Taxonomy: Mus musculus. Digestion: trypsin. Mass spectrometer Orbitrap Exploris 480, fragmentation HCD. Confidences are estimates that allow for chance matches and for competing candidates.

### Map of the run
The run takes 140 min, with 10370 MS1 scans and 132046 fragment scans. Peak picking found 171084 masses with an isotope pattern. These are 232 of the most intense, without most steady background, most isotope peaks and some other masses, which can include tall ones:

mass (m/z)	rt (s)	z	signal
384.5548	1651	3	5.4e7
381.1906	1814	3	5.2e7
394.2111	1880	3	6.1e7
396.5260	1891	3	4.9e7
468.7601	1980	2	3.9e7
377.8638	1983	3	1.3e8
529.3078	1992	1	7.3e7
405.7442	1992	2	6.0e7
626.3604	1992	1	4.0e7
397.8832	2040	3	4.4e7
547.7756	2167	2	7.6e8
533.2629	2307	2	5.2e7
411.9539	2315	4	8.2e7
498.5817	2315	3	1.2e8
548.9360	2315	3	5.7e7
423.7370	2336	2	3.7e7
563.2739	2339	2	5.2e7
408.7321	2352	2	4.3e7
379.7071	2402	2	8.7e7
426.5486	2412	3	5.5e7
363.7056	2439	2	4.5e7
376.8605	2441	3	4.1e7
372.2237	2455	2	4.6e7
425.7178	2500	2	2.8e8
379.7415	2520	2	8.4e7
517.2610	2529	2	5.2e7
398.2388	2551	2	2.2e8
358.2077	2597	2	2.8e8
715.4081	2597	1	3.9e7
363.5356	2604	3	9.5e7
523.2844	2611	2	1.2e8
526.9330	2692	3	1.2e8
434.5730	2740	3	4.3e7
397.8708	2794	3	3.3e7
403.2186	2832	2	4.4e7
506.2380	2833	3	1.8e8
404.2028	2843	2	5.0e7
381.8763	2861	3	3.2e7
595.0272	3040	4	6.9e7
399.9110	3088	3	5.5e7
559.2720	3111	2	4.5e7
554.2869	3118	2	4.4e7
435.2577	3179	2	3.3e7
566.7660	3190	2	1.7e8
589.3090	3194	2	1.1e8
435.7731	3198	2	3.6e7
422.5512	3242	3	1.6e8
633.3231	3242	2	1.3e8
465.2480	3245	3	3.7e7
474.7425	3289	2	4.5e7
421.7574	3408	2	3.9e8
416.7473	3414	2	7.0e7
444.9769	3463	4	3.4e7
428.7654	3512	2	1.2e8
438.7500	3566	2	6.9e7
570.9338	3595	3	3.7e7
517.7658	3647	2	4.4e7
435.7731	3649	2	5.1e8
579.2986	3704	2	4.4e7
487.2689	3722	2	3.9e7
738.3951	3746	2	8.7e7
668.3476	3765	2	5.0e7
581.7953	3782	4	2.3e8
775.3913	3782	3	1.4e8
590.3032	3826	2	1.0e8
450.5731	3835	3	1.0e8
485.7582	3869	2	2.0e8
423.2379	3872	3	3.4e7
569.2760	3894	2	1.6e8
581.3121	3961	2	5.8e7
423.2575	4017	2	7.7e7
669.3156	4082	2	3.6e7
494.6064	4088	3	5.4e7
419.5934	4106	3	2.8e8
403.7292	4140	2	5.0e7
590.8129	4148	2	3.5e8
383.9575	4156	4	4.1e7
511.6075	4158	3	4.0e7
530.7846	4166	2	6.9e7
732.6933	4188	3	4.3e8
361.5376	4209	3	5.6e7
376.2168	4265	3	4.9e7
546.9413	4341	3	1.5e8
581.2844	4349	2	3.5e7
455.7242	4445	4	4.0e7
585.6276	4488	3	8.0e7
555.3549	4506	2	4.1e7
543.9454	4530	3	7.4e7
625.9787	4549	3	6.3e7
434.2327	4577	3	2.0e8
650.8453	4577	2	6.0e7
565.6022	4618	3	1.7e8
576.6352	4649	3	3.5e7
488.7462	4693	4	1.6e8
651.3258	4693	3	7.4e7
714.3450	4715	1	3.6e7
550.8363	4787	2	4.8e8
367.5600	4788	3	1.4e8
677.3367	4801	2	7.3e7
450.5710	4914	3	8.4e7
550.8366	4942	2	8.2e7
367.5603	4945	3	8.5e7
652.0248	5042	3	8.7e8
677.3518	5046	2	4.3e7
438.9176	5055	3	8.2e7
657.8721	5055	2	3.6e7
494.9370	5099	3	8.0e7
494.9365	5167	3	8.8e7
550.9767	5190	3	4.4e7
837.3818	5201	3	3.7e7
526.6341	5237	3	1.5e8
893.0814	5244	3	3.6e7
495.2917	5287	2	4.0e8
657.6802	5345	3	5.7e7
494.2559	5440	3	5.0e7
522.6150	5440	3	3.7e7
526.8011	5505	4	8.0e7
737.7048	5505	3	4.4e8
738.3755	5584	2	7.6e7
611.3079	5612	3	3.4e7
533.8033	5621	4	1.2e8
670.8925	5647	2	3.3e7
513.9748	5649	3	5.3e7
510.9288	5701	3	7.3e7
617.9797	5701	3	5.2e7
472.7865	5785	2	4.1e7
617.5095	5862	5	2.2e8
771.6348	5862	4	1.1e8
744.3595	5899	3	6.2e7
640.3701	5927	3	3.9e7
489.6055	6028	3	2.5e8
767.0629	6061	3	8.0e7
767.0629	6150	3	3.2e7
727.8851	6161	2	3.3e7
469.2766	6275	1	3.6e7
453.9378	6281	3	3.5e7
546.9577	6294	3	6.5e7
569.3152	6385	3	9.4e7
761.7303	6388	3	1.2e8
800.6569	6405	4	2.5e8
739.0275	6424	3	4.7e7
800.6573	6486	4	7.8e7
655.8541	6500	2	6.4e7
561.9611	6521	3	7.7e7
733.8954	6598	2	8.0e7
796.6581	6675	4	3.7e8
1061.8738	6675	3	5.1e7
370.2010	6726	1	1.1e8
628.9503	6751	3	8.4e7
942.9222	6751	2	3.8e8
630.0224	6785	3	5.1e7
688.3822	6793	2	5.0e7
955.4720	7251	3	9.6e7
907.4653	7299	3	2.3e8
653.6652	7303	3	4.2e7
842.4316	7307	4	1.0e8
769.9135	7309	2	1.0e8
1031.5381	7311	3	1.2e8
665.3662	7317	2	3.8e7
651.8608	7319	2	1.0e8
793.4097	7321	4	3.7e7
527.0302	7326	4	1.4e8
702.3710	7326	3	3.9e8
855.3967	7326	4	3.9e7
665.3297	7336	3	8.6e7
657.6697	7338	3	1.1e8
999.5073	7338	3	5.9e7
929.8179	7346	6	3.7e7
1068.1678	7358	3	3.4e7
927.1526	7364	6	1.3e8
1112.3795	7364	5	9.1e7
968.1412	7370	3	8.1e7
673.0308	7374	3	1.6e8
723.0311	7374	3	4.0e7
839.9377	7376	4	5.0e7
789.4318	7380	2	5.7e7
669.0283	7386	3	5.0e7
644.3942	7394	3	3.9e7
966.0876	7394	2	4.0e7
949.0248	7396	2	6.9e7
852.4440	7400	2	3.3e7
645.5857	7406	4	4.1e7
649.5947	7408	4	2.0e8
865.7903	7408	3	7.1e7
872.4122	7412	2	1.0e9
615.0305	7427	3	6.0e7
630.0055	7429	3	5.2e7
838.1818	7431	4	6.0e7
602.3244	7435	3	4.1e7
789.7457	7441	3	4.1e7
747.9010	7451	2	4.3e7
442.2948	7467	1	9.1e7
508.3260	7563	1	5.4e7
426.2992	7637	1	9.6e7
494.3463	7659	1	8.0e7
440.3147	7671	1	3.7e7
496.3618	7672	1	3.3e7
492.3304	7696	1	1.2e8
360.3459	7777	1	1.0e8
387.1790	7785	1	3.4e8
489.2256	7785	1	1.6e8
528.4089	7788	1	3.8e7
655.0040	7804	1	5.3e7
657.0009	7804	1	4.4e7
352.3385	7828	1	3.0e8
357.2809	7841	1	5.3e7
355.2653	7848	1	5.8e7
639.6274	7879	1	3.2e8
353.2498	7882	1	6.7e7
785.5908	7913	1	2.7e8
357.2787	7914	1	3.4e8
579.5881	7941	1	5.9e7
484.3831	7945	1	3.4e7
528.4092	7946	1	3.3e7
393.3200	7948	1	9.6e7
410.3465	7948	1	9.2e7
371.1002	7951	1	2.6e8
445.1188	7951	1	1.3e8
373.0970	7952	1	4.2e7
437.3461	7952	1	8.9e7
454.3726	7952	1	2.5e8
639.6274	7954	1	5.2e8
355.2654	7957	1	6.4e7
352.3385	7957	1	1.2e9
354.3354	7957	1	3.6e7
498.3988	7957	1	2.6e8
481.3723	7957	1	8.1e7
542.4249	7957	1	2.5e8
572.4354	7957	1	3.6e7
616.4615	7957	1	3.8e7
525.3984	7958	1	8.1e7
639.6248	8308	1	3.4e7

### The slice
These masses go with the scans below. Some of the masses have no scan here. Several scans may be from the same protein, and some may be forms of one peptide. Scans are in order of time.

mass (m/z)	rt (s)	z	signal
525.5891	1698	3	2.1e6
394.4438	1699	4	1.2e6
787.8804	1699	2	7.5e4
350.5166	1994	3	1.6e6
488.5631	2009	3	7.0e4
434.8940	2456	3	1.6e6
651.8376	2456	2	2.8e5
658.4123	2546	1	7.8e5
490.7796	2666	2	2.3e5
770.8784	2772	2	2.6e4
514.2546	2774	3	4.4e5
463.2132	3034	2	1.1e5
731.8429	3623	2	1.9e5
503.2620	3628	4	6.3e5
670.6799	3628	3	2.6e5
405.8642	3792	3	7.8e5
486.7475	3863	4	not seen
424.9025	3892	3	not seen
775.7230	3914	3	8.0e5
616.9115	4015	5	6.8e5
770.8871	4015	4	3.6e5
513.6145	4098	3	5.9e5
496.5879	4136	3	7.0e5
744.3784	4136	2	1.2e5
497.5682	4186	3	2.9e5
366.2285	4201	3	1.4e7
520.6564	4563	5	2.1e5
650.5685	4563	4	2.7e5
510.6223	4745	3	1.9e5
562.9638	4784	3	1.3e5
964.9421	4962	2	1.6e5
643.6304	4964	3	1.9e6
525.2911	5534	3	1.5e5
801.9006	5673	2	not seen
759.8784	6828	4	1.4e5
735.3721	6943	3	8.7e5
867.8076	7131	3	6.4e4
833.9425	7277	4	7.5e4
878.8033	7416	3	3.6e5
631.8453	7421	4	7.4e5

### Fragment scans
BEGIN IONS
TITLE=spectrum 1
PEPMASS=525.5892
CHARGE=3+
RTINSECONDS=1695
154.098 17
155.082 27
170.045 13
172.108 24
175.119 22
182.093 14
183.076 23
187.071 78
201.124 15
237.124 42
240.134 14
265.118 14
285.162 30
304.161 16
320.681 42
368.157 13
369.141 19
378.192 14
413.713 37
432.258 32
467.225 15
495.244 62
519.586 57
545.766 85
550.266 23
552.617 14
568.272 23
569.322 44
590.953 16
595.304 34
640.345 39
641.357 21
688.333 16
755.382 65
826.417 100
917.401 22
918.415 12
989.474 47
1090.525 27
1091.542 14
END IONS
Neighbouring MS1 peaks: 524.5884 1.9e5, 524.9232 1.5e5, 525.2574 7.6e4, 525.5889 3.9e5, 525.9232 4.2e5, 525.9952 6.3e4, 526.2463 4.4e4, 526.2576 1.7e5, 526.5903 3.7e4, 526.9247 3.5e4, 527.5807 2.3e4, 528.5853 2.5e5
Peaks accounted for:
175.12 y1 +R
304.16 y2 +E
432.26 y3 +K
569.32 y4 +H
285.16 y4++
640.35 y5 +A
320.68 y5++
755.38 y6 +D
378.19 y6++
826.42 y7 +A
413.71 y7++
989.47 y8 +Y
495.24 y8++
1090.53 y9 +T
545.77 y9++
595.30 y10++ +V
688.33 y12++ +GE
182.09 b2-H2O
183.08 b2-NH3
368.16 b4-H2O
369.14 b4-NH3
467.23 b5-H2O
568.27 b6-H2O
917.40 b9-H2O
172.11 a2
519.59 parent-H2O+++
187.07 int(GE)
201.12 int(VT)
237.12 int(TY-CO)
265.12 int(TY)
Putative IDs: {"QAGEVTYADAHKER": "very strong, 99%"}
From: Serine/arginine-rich splicing factor 6 (Srsf6, Q3TWW8)

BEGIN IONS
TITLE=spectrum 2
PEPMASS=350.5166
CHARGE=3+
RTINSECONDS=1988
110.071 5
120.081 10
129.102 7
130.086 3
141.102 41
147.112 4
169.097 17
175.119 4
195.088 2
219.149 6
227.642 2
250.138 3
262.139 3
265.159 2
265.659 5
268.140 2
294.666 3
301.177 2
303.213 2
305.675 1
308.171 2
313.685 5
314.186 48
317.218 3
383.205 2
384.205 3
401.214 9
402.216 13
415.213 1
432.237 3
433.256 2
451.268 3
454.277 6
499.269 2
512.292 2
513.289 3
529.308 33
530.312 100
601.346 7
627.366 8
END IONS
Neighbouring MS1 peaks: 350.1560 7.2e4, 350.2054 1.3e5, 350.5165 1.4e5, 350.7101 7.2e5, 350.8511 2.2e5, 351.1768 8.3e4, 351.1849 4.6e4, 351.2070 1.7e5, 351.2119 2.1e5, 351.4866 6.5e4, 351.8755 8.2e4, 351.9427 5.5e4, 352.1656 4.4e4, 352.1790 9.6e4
Peaks accounted for: no ion series assigned
Putative IDs: not identified

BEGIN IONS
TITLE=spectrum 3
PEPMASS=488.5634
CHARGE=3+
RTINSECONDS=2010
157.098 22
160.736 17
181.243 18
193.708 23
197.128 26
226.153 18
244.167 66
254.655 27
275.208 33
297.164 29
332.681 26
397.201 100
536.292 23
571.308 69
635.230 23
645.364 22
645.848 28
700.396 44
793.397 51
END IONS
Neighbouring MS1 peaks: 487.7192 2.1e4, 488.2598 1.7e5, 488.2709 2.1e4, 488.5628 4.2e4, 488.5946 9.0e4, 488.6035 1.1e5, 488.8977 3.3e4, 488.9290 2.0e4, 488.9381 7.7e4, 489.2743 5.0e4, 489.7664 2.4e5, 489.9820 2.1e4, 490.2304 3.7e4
Peaks accounted for:
793.40 y6
397.20 b4
Putative IDs: {"ADPLSADYQPETR isolated at M+1": "very weak, 25%"}
From: Heparan-alpha-glucosaminide N-acetyltransferase (Hgsnat, Q3UDW8), if the peptide is right

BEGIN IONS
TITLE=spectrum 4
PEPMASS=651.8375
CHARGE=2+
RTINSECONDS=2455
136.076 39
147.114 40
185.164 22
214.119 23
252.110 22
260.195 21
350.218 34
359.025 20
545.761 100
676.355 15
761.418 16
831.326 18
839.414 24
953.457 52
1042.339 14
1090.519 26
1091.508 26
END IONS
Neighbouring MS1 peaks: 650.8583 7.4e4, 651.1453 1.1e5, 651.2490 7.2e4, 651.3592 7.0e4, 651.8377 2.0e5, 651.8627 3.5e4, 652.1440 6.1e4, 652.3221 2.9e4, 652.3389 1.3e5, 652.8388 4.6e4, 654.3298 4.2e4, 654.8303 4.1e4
Peaks accounted for:
147.11 y1 +K
260.20 y2 +I
676.36 y6
839.41 y7 +Y
953.46 y8 +N
1090.52 y9 +H
545.76 y9++
350.22 b3 +IVH
185.16 a2
252.11 int(HN)
136.08 imm Y
Putative IDs: {"IVHNYSEAEIK": "very strong, 99%"}
From: Epsin-1 (Epn1, Q80VP1) (or a close relative)

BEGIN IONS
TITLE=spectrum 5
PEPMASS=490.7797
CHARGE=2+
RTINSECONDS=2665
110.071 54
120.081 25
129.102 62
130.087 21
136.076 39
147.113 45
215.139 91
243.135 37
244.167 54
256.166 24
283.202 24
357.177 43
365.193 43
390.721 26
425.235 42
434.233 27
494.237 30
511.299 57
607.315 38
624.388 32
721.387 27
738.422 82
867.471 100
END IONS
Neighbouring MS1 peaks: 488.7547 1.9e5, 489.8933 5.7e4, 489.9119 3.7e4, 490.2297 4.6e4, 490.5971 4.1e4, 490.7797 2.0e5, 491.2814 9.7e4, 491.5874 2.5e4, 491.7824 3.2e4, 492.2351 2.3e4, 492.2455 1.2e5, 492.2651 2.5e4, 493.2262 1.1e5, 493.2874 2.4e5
Peaks accounted for:
147.11 y1 +K
511.30 y5
624.39 y6 +I
738.42 y7 +N
867.47 y8 +E
434.23 y8++
243.14 b2 +IE
357.18 b3 +N
607.32 b5 +IH
129.10 y1-H2O
130.09 y1-NH3
721.39 y7-NH3
425.24 y8-H2O++
215.14 a2
365.19 int(NIH)
494.24 int(ENIH)
110.07 imm H
Putative IDs: {"IENIHIGGK": "very strong, 99%"}
From: AP-3 complex subunit beta-1 (Ap3b1, Q9Z1T1)

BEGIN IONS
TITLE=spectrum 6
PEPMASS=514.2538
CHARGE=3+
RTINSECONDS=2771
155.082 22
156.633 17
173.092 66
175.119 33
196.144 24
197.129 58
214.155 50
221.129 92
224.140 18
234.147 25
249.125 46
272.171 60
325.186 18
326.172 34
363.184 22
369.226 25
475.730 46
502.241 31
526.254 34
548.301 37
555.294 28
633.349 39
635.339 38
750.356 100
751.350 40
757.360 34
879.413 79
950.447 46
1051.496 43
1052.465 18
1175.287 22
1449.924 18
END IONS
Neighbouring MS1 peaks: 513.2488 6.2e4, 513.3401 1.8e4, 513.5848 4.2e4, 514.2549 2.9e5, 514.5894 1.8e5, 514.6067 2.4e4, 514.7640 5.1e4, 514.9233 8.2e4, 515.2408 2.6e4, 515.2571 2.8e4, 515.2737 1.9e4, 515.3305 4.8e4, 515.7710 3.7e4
Peaks accounted for:
234.15 y2 +SK
363.18 y3 +E
548.30 y5 +GK
635.34 y6 +S
750.36 y7 +D
879.41 y8 +E
950.45 y9 +A
475.73 y9++
1051.50 y10 +T
526.25 y10++
173.09 y3-H2O++
224.14 b2-H2O
325.19 b3-H2O
326.17 b3-NH3
214.16 a2
221.13 int(TF-CO)
249.13 int(TF)
Putative IDs: {"QLTFTAEDSGKESK": "very strong, 99%"}
From: Translin-associated protein X (Tsnax, Q9QZE7)

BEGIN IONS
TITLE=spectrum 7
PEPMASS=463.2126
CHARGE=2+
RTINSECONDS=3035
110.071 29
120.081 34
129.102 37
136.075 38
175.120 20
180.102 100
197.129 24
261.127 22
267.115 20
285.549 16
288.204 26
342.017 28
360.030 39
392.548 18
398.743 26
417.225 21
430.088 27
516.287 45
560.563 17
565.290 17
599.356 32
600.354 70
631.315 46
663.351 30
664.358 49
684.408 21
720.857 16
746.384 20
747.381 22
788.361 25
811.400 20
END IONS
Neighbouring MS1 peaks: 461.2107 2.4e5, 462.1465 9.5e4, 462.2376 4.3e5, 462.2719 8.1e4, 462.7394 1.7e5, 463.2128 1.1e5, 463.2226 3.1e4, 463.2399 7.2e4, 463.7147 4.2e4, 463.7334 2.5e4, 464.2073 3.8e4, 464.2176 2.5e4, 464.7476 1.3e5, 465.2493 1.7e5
Peaks accounted for: no ion series assigned
Putative IDs: unknown

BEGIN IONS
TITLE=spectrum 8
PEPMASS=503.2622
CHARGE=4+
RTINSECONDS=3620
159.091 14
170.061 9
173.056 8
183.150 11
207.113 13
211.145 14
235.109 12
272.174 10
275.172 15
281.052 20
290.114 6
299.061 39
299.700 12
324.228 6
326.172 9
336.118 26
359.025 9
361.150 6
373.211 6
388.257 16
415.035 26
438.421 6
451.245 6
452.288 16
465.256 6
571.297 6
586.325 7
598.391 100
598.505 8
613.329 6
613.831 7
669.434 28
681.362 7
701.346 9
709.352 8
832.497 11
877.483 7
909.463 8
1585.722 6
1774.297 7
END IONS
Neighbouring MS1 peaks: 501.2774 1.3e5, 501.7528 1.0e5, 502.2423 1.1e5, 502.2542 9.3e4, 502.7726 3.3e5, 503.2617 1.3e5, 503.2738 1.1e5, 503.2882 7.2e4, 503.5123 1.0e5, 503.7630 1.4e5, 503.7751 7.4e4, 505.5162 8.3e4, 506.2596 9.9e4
Peaks accounted for:
373.21 y3 +PEK
586.33 y5 +VN
701.35 y6 +D
613.33 y11++
272.17 a2
159.09 imm W
613.83 y11++ M+1
Putative IDs: {"WLKDNQPLDAKDVNPEK": "strong, 90%"}
From: Hereditary hemochromatosis protein homolog (Hfe, P70387)
Probably co-isolated: GDYAPILQK [z=2] - b2 173.06, y2 275.17, b3 336.12, y3 388.26, y5 598.39, y6 669.43, y7 832.50

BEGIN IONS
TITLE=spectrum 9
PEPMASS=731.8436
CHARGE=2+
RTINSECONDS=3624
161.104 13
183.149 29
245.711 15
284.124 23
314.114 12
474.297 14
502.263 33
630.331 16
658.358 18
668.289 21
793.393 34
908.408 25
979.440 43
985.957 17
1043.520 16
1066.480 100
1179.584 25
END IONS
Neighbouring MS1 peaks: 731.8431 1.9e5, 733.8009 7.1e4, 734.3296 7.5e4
Peaks accounted for:
502.26 y4
630.33 y5 +Q
793.39 y6 +Y
908.41 y7 +D
979.44 y8 +A
1066.48 y9 +S
1179.58 y10 +L
284.12 b3 +ADP
Putative IDs: {"ADPLSADYQPETR": "very strong, 99%"}
From: Heparan-alpha-glucosaminide N-acetyltransferase (Hgsnat, Q3UDW8)

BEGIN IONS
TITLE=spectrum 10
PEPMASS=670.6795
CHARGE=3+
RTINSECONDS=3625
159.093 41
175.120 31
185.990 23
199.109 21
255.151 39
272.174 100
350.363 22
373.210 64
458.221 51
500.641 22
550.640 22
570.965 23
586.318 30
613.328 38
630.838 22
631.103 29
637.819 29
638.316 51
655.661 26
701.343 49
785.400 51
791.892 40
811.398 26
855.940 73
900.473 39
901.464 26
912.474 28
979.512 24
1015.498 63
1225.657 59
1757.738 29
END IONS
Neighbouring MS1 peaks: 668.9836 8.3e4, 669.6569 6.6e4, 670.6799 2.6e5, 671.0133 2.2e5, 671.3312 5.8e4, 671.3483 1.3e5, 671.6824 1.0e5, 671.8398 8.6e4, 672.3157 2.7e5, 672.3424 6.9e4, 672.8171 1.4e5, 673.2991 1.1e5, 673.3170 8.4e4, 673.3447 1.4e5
The same neutral mass as scan 8, in a different charge state and at about the same time. Recurring here: that scan's y3, y5, y6 and y11++.
Peaks accounted for:
373.21 y3 +PEK
586.32 y5 +VN
701.34 y6 +D
900.47 y8 +AK
1015.50 y9 +D
1225.66 y11 +PL
613.33 y11++
791.89 y14++ +DNQ
855.94 y15++ +K
570.97 y15+++
912.47 y16++ +L
785.40 b6
272.17 a2
159.09 imm W
Putative IDs: {"WLKDNQPLDAKDVNPEK": "very strong, 99%"}
From: Hereditary hemochromatosis protein homolog (Hfe, P70387)

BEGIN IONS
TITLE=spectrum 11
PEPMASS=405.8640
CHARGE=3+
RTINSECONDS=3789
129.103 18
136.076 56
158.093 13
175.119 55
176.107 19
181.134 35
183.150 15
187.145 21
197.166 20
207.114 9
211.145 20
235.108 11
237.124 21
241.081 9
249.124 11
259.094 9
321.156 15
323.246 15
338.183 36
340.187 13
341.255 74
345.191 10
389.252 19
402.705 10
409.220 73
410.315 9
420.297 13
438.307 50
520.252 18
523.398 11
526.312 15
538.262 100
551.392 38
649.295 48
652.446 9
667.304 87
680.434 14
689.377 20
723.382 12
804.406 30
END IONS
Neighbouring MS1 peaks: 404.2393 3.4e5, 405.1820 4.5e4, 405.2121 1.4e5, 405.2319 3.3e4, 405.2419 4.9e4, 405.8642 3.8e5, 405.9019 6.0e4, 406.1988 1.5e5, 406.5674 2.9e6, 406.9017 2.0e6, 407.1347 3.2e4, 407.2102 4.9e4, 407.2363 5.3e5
Peaks accounted for:
175.12 y1 +R
389.25 y3 +TL
526.31 y4 +H
689.38 y5 +Y
345.19 y5++
804.41 y6 +D
402.71 y6++
249.12 b2 +FT
158.09 y1-NH3
136.08 imm Y
Putative IDs: {"FTYDYHTLR": "very strong, 99%"}
From: Phospholemman (Fxyd1, Q9Z239)

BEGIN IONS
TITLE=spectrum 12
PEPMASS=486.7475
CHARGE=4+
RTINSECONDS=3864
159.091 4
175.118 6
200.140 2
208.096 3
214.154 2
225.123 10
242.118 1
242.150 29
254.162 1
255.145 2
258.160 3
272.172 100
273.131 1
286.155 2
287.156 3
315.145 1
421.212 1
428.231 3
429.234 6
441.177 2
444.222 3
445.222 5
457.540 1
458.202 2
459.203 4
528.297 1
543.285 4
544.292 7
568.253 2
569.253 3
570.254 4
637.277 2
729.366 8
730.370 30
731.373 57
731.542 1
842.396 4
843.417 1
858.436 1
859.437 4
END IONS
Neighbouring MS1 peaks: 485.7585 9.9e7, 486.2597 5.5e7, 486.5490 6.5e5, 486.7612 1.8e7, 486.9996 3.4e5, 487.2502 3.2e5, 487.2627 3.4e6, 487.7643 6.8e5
Peaks accounted for: no ion series assigned
Putative IDs: not identified

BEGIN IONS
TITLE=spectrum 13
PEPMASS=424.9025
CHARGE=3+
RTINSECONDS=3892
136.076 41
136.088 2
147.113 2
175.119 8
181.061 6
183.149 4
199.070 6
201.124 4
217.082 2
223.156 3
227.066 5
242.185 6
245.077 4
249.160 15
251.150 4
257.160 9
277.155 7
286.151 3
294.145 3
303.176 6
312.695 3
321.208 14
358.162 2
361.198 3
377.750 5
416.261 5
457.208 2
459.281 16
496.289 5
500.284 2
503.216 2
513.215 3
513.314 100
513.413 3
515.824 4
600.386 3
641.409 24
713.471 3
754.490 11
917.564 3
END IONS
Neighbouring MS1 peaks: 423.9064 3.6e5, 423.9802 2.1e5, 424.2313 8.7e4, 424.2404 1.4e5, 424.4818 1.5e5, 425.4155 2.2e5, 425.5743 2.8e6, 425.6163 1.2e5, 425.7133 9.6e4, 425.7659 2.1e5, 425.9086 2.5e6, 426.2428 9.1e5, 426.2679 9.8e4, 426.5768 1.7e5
Peaks accounted for:
175.12 y1 +R
416.26 y3 +QL
513.31 y4 +P
257.16 y4++
641.41 y5 +K
321.21 y5++
754.49 y6 +I
377.75 y6++
496.29 y4-NH3
312.70 y5-NH3++
242.19 int(IK)
Putative IDs: {"AM[+15.9949]NWIKPQLR": "strong, 95%"}
From: Fer-1-like protein 5 (Fer1l5, P0DM40)

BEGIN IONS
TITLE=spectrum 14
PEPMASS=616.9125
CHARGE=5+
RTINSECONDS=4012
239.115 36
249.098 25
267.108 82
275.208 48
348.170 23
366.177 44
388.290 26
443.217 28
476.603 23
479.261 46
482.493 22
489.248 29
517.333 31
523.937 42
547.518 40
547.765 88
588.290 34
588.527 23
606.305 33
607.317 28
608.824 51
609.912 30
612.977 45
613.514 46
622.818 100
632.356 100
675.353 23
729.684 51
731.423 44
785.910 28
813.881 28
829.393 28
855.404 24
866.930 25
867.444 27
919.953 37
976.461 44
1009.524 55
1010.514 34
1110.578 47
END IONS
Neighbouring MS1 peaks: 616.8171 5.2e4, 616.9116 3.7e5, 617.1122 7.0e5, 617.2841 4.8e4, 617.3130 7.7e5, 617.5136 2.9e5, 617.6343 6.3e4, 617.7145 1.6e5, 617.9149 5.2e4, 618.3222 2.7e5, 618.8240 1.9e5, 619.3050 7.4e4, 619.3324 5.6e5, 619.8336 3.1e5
Peaks accounted for:
275.21 y2 +KK
388.29 y3 +I
517.33 y4 +E
632.36 y5 +D
731.42 y6 +V
1009.52 y8 +DY
1110.58 y9 +T
606.31 y10++ +T
813.88 y13++ +DYH
612.98 y15+++ +PI
267.11 b2 +HE
366.18 b3 +V
479.26 b4 +L
622.82 b11++
523.94 b14+++ +PID
866.93 b15++ +Y
729.68 b19+++
855.40 b22+++ +YVD
249.10 b2-H2O
348.17 b3-H2O
239.12 a2
613.51 parent-NH3^5
Putative IDs: {"HEVLKENGVTHPIDYHTTDYVDEIKK": "very strong, 99%"}
From: Synaptic vesicle membrane protein VAT-1 homolog (Vat1, Q62465)

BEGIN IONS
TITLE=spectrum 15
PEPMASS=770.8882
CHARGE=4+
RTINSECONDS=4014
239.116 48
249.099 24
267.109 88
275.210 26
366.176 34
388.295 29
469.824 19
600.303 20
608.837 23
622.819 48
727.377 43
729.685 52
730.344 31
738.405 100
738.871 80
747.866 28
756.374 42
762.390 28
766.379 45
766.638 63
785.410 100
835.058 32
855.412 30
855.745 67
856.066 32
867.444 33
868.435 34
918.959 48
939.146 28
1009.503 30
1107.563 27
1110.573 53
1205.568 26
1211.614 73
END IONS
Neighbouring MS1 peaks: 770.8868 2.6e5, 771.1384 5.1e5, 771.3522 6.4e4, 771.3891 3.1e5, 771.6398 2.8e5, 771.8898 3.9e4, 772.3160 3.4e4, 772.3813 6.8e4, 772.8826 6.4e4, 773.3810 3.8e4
Same neutral mass as scan 14, at another charge and at about the same time. The peaks in common include scan 14's b3, b11++, b19+++, b22+++, y2, y3, y8 and y9.
Peaks accounted for:
275.21 y2 +KK
388.30 y3 +I
1009.50 y8
1110.57 y9 +T
1211.61 y10 +T
756.37 y12++ +YH
918.96 y15++ +PID
267.11 b2 +HE
366.18 b3 +V
1107.56 b10
622.82 b11++ +H
785.41 b14++ +PID
729.69 b19+++
855.41 b22+++ +YVD
747.87 y12-NH3++
249.10 b2-H2O
239.12 a2
766.38 parent-H2O++++
766.64 parent-NH3++++
855.75 b22+++ M+1
Putative IDs: {"HEVLKENGVTHPIDYHTTDYVDEIKK": "strong, 90%"}
From: Synaptic vesicle membrane protein VAT-1 homolog (Vat1, Q62465)

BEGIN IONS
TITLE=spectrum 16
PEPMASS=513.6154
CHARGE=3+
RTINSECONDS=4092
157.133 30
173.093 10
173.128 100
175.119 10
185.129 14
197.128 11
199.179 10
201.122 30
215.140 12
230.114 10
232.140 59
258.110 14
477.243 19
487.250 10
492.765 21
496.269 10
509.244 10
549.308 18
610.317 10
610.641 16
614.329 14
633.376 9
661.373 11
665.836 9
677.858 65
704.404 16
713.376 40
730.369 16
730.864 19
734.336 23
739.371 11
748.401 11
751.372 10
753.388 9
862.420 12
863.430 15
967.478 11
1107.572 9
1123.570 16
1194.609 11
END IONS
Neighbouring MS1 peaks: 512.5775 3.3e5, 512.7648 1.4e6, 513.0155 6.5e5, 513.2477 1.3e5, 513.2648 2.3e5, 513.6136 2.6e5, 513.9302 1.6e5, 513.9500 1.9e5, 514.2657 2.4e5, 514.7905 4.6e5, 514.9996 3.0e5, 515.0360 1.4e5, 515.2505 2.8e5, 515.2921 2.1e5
Peaks accounted for:
175.12 y1 +R
232.14 y2 +G
492.77 y9++
549.31 y10++ +L
677.86 y13++ +GAE
713.38 y14++ +A
185.13 b2 +LA
157.13 a2
258.11 int(GAE)
Putative IDs: {"LAGAELPGDRVIDGR": "strong, 90%"}
From: Steryl-sulfatase (Sts, P50427)

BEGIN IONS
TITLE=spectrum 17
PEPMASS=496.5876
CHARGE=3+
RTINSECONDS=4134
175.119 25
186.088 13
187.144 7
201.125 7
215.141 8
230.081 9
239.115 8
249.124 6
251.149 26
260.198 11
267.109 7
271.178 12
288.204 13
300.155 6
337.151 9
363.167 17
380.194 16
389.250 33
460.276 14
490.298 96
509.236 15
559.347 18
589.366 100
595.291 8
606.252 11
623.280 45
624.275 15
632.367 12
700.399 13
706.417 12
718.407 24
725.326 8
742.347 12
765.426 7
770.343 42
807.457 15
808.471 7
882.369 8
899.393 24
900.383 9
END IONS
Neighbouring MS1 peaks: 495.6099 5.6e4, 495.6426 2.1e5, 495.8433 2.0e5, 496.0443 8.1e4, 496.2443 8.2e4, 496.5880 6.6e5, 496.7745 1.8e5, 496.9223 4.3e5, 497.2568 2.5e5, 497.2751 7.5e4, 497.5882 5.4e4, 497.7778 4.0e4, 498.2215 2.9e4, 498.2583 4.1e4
Peaks accounted for:
175.12 y1 +R
288.20 y2 +L
389.25 y3 +T
490.30 y4 +T
589.37 y5 +V
718.41 y6 +E
251.15 b2 +LH
380.19 b3 +E
509.24 b4 +E
623.28 b5 +N
770.34 b6 +F
899.39 b7 +E
271.18 y2-NH3
700.40 y6-H2O
606.25 b5-NH3
882.37 b7-NH3
742.35 a6
187.14 int(TL-CO)
201.13 int(VT)
215.14 int(TL)
239.12 int(HE-CO)
267.11 int(HE)
Putative IDs: {"LHEENFEVTTLR": "very strong, 99%"}
From: CCA tRNA nucleotidyltransferase 1, mitochondrial (Trnt1, Q8K1J6)
Probably co-isolated: ANTFVAELK [z=2] - b2 186.09, y2 260.20, y4 460.28, y5 559.35, y6 706.42, y7 807.46

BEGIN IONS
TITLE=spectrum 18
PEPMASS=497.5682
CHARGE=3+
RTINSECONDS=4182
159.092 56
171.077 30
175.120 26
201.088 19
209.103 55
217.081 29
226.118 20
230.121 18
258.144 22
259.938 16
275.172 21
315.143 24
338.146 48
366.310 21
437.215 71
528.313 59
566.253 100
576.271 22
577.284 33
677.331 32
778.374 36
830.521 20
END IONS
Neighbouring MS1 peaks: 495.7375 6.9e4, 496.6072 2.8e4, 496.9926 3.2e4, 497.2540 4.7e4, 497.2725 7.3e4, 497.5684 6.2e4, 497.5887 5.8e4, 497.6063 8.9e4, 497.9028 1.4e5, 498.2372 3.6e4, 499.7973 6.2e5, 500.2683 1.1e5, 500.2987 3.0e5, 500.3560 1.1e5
Peaks accounted for:
275.17 y2 +QK
576.27 y4 +DW
677.33 y5 +T
778.37 y6 +T
577.28 y9++ +VEF
209.10 b2 +HA
338.15 b3 +E
437.22 b4 +V
566.25 b5 +E
258.14 y2-NH3
201.09 int(AE)
217.08 int(TD)
315.14 int(WQ)
159.09 imm W
Putative IDs: {"HAEVEFTTDWQK": "very strong, 99%"}
From: CCA tRNA nucleotidyltransferase 1, mitochondrial (Trnt1, Q8K1J6)

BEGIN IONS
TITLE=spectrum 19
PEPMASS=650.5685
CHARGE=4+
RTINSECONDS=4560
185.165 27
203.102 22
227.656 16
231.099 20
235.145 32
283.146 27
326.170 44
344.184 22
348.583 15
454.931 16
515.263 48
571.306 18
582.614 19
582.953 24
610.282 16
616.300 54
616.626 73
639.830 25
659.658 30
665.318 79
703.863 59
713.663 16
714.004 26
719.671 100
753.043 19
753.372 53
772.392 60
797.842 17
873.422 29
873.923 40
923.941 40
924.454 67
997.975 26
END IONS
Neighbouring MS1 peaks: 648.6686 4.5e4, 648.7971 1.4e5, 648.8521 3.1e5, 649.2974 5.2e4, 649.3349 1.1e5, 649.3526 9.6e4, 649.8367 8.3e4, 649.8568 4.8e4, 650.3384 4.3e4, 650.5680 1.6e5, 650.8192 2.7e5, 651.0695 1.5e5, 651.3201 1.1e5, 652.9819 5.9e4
Peaks accounted for:
571.31 y10++
639.83 y11++ +H
703.86 y13++ +GA
772.39 y14++ +H
515.26 y14+++
873.42 y16++ +SD
582.61 y16+++
923.94 y17++ +T
616.30 y17+++
665.32 y18+++ +F
719.67 y19+++ +Y
231.10 b2 +ET
344.18 b3 +L
753.37 b6 +VYF
326.17 b3-H2O
203.10 a2
582.95 y16+++ M+1
873.92 y16++ M+1
Putative IDs: {"ETLVYFTSDHGAHVEELGPRGER": "strong, 90%"}
From: Steryl-sulfatase (Sts, P50427)

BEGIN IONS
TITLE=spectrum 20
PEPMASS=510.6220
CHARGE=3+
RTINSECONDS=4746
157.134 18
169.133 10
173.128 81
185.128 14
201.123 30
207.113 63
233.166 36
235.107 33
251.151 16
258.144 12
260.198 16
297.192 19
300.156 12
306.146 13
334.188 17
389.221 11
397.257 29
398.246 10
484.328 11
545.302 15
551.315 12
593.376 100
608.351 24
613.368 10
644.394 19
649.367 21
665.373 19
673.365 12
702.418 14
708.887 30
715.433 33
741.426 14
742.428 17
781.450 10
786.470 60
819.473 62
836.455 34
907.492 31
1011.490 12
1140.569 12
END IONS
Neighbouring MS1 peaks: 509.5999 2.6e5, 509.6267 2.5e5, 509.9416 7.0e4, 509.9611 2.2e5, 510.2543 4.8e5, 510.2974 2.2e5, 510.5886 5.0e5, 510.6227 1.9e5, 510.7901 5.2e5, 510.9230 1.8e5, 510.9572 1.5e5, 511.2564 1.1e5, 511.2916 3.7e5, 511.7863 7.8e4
Peaks accounted for:
260.20 y2 +IK
551.32 y10++
665.37 y12++ +DI
708.89 y13++ +S
201.12 b2 +LS
173.13 a2
Putative IDs: {"LSDIGEGIREVTIK": "moderate, 70%"}
From: Lipoamide acyltransferase component of branched-chain alpha-keto acid dehydrogenase complex, mitochondrial (Dbt, P53395), if the peptide is right
Probably co-isolated: RLTLEQLQAVEAR [z=3] - b4 484.33, y5 545.30, b5 613.37, y6 673.37, b6 741.43

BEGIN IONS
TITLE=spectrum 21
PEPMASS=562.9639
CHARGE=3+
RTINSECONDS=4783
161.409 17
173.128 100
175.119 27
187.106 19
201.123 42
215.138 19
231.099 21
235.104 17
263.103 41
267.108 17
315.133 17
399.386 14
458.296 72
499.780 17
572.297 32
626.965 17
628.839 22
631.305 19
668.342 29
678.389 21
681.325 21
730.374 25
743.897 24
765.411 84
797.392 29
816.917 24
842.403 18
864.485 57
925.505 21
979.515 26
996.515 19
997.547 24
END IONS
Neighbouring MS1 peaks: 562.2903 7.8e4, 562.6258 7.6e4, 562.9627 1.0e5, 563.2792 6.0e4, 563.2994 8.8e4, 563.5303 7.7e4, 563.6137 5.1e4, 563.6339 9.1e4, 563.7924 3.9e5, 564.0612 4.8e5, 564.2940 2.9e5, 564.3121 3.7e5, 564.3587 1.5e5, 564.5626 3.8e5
Peaks accounted for:
175.12 y1 +R
668.34 y5
797.39 y6 +E
996.52 y8 +AK
572.30 y9++ +F
628.84 y10++ +L
743.90 y12++ +TE
201.12 b2 +SL
979.52 y8-NH3
173.13 a2
Putative IDs: {"SLTELFAKENHELR": "very strong, 99%"}
From: CCA tRNA nucleotidyltransferase 1, mitochondrial (Trnt1, Q8K1J6)

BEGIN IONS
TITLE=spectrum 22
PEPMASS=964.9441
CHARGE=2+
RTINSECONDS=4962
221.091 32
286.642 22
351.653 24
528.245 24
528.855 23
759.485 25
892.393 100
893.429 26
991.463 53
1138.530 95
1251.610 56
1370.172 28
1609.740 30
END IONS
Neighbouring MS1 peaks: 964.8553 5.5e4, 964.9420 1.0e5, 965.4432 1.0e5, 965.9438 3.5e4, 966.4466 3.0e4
Peaks accounted for:
528.25 y4
892.39 y7 +SYN
991.46 y8 +V
1138.53 y9 +F
1251.61 y10 +L
1609.74 y13 +DDQ
221.09 b2 +GY
Putative IDs: {"GYVDDQLFVSYNHESR": "strong, 90%"}
From: Hereditary hemochromatosis protein homolog (Hfe, P70387)

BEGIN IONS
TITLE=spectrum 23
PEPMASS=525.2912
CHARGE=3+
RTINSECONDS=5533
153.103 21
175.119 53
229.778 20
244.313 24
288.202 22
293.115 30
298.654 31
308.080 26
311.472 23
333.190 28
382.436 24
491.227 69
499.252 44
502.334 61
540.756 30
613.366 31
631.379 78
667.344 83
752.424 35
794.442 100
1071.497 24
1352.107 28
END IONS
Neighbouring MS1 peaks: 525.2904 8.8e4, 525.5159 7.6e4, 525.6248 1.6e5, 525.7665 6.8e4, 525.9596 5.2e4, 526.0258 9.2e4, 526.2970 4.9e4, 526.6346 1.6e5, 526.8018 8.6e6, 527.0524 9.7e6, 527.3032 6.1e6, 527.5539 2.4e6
Peaks accounted for:
175.12 y1 +R
288.20 y2 +I
502.33 y4 +TL
631.38 y5 +E
794.44 y6 +Y
499.25 b5
298.65 b6++ +P
667.34 b7 +A
613.37 y5-H2O
293.12 int(YE)
Putative IDs: {"DSKPAPAIYETLIR": "very strong, 99%"}
From: 2'-5'-oligoadenylate synthase-like protein 2 (Oasl2, Q9Z2F2)

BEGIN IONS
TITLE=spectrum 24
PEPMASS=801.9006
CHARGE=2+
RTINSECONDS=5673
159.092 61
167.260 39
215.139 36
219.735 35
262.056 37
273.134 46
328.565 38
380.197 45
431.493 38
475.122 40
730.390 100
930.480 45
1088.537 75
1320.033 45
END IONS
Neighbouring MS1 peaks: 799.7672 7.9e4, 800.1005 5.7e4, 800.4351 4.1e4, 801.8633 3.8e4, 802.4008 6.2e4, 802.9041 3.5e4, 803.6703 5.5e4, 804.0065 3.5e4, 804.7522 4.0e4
Peaks accounted for:
730.39 y7
930.48 y9 +AE
1088.54 y11 +SA
215.14 b2 +TL
159.09 imm W
Putative IDs: {"TLNWSAAEPGAWATK": "strong, 90%"}
From: Hereditary hemochromatosis protein homolog (Hfe, P70387)

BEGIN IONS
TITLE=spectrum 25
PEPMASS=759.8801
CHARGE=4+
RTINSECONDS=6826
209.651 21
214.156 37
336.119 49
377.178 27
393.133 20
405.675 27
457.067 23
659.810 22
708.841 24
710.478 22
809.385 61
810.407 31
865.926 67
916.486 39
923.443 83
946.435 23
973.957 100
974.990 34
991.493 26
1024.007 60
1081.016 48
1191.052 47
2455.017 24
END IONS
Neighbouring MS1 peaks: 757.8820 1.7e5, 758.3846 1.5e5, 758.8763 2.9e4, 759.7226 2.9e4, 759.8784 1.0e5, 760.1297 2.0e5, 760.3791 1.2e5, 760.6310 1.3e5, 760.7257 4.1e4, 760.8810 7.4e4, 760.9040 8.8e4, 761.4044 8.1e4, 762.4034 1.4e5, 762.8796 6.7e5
Peaks accounted for:
708.84 y11++
809.39 y13++ +SN
865.93 y14++ +I
923.44 y15++ +D
973.96 y16++ +T
1081.02 y18++ +DV
1191.05 y20++ +GY
991.49 b9
214.16 a2
336.12 int(GYD)
Putative IDs: {"QLTSLIGYDVTDISNVHDDELEFTRR": "strong, 90%"}
From: Phosphatidylinositol 4,5-bisphosphate 3-kinase catalytic subunit gamma isoform (Pik3cg, Q9JHG7)

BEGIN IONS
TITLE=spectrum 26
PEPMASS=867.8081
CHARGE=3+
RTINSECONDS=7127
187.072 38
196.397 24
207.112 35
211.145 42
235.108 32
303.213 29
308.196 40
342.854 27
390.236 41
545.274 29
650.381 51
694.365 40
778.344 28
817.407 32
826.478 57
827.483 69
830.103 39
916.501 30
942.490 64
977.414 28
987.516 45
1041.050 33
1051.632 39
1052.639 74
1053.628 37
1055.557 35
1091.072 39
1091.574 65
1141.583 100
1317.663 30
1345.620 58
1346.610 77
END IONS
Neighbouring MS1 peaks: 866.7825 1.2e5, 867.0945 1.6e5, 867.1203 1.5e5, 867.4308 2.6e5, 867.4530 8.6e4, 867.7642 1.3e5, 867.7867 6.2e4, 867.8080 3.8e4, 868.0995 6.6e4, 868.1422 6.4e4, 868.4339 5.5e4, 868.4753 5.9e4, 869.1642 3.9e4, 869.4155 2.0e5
Peaks accounted for:
303.21 y2 +RK
817.41 y8
916.50 y9 +V
987.52 y10 +A
942.49 y20++
1091.07 y23++ +PVT
211.15 b2 +LP
308.20 b3 +P
1317.66 b14
1091.57 y23++ M+1
Putative IDs: {"LPPLPVTPGMEGAGVVVAVGEGVGDRK": "strong, 90%"}
From: Synaptic vesicle membrane protein VAT-1 homolog (Vat1, Q62465)

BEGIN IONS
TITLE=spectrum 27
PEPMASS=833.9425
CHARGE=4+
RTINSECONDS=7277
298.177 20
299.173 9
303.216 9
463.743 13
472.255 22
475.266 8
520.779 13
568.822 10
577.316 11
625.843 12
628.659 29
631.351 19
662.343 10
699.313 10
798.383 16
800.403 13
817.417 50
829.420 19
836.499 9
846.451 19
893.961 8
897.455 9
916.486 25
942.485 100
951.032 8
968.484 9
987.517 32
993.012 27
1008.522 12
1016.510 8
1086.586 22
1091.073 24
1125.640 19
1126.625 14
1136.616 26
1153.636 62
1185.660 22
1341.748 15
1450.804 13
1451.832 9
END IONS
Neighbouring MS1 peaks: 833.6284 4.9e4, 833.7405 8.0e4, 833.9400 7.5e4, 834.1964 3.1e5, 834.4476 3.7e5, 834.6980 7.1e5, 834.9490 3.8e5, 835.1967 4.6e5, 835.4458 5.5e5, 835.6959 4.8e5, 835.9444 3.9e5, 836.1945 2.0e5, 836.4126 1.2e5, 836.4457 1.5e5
Against scan 26, the neutral mass is about 731.34 Da heavier. The peaks in common include scan 26's y2, y8, y9 and y10.
Peaks accounted for:
303.22 y2 +RK
475.27 y4 +GD
631.35 y6 +GV
817.42 y8 +GE
916.49 y9 +V
987.52 y10 +A
1086.59 y11 +V
1185.66 y12 +V
1341.75 y14 +GV
829.42 b7
463.74 b8++ +P
1136.62 b10 +PL
800.40 y8-NH3
699.31 b6-NH3
1016.51 b20-NH3++
298.18 int(PVT)
Putative IDs: {"[-17.0265]-QGLYDRLPPLPVTPGM[+15.9949]EGAGVVVAVGEGVGDRK": "weak, 55%", "[-17.0265]-QGLYDRLPPLP[+15.9949]VTPGMEGAGVVVAVGEGVGDRK": "very weak, 20%", "[-17.0265]-QGLYDRLPP[+15.9949]LPVTPGMEGAGVVVAVGEGVGDRK": "very weak, 10%"}
From: Synaptic vesicle membrane protein VAT-1 homolog (Vat1, Q62465)

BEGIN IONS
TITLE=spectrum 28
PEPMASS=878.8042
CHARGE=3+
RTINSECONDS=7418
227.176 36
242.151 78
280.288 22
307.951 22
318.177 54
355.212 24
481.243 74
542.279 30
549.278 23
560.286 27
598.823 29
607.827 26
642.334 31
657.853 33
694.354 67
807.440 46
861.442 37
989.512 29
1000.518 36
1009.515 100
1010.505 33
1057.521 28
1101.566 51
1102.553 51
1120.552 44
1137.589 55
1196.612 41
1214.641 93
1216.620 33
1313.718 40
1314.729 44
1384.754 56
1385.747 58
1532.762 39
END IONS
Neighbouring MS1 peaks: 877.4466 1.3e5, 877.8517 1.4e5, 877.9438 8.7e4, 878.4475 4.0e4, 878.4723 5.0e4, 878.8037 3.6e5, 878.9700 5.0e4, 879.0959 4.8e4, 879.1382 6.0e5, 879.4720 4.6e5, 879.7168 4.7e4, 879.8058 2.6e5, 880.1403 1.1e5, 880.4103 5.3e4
Peaks accounted for:
318.18 y3 +NGK
481.24 y4 +Y
694.35 y6 +NV
807.44 y7 +L
1009.52 y9 +MA
227.18 b2 +LL
1000.52 b9
1101.57 b10 +T
1214.64 b11 +L
607.83 b11++
1313.72 b12 +V
1384.75 b13 +A
1120.55 y10-NH3
542.28 b10-H2O++
598.82 b11-H2O++
242.15 int(LQ)
1314.73 b12 M+1
1385.75 b13 M+1
Putative IDs: {"LLVYSAHDTTLVALQMALNVYNGK": "very strong, 99%"}
From: Lysosomal acid phosphatase (Acp2, P24638)

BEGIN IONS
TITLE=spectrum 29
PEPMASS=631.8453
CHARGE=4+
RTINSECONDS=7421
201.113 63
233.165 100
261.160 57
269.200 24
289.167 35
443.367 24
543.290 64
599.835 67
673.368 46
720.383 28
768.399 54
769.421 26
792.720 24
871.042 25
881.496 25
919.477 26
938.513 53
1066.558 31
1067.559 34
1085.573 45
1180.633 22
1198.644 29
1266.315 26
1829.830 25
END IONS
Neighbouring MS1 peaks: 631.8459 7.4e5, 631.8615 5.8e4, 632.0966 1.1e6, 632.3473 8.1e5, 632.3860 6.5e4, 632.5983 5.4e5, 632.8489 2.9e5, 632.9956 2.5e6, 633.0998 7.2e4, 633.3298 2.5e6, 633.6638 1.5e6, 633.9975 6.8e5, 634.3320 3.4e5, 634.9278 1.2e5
Peaks accounted for:
768.40 y6
881.50 y7 +I
938.51 y8 +G
1085.57 y9 +F
543.29 y9++
1198.64 y10 +L
599.84 y10++
673.37 y11++ +F
919.48 b8
1066.56 b9 +F
1067.56 y9-H2O
1180.63 y10-H2O
233.17 int(FL-CO)
261.16 int(FL)
Putative IDs: {"LSQLKDFSFLFLFGIHEQVQK": "strong, 90%"}
From: Lysosomal acid phosphatase (Acp2, P24638)

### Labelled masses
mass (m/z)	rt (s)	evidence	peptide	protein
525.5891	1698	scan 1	QAGEVTYADAHKER	Srsf6
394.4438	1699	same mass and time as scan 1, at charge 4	QAGEVTYADAHKER	Srsf6
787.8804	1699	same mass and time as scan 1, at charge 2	QAGEVTYADAHKER	Srsf6
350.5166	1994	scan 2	unassigned	-
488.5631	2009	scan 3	ADPLSADYQPETR isolated at M+1 (only a guess)	Hgsnat, if the peptide is right
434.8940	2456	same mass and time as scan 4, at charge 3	IVHNYSEAEIK	Epn1 (or a close relative)
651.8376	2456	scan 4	IVHNYSEAEIK	Epn1 (or a close relative)
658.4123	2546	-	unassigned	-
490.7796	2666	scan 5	IENIHIGGK	Ap3b1
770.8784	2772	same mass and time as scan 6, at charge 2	QLTFTAEDSGKESK	Tsnax
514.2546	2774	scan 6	QLTFTAEDSGKESK	Tsnax
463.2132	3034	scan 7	unassigned	-
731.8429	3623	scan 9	ADPLSADYQPETR	Hgsnat
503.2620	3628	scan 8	WLKDNQPLDAKDVNPEK	Hfe
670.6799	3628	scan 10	WLKDNQPLDAKDVNPEK	Hfe
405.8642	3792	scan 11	FTYDYHTLR	Fxyd1
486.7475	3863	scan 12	unassigned	-
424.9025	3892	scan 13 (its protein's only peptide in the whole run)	AM[+15.9949]NWIKPQLR	Fer1l5 (rests on one peptide)
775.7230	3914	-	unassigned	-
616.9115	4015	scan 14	HEVLKENGVTHPIDYHTTDYVDEIKK	Vat1
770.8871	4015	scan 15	HEVLKENGVTHPIDYHTTDYVDEIKK	Vat1
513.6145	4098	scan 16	LAGAELPGDRVIDGR	Sts
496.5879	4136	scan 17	LHEENFEVTTLR	Trnt1
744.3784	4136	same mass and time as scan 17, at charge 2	LHEENFEVTTLR	Trnt1
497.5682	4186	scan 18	HAEVEFTTDWQK	Trnt1
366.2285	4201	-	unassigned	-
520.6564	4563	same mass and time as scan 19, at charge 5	ETLVYFTSDHGAHVEELGPRGER	Sts
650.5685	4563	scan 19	ETLVYFTSDHGAHVEELGPRGER	Sts
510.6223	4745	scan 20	LSDIGEGIREVTIK (uncertain)	Dbt, if the peptide is right
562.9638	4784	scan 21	SLTELFAKENHELR	Trnt1
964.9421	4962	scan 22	GYVDDQLFVSYNHESR	Hfe
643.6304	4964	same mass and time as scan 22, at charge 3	GYVDDQLFVSYNHESR	Hfe
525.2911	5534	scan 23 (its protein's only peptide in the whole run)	DSKPAPAIYETLIR	Oasl2 (rests on one peptide)
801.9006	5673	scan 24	TLNWSAAEPGAWATK	Hfe
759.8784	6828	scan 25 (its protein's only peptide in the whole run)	QLTSLIGYDVTDISNVHDDELEFTRR	Pik3cg (rests on one peptide)
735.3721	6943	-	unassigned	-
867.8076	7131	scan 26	LPPLPVTPGMEGAGVVVAVGEGVGDRK	Vat1
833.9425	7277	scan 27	[-17.0265]-QGLYDRLPPLPVTPGM[+15.9949]EGAGVVVAVGEGVGDRK (site uncertain)	Vat1
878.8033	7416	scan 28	LLVYSAHDTTLVALQMALNVYNGK	Acp2
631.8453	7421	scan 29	LSQLKDFSFLFLFGIHEQVQK	Acp2

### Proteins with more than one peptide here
- Scans 8, 10, 22 and 24: 3 peptides of Hereditary hemochromatosis protein homolog (Hfe, P70387). These scans cover residues 55-70, 164-178 and 251-267 of its 359 residues.
- Scans 14, 15, 26 and 27: 3 peptides of Synaptic vesicle membrane protein VAT-1 homolog (Vat1, Q62465). These scans cover residues 110-142 and 239-264 of its 406 residues.
- Scans 16 and 19: 2 peptides of Steryl-sulfatase (Sts, P50427). These scans cover residues 342-364 and 418-432 of its 624 residues.
- Scans 17, 18 and 21: 3 peptides of CCA tRNA nucleotidyltransferase 1, mitochondrial (Trnt1, Q8K1J6). These scans cover residues 47-60, 115-126 and 135-146 of its 434 residues.
- Scans 28 and 29: 2 peptides of Lysosomal acid phosphatase (Acp2, P24638). These scans cover residues 232-252 and 280-303 of its 423 residues.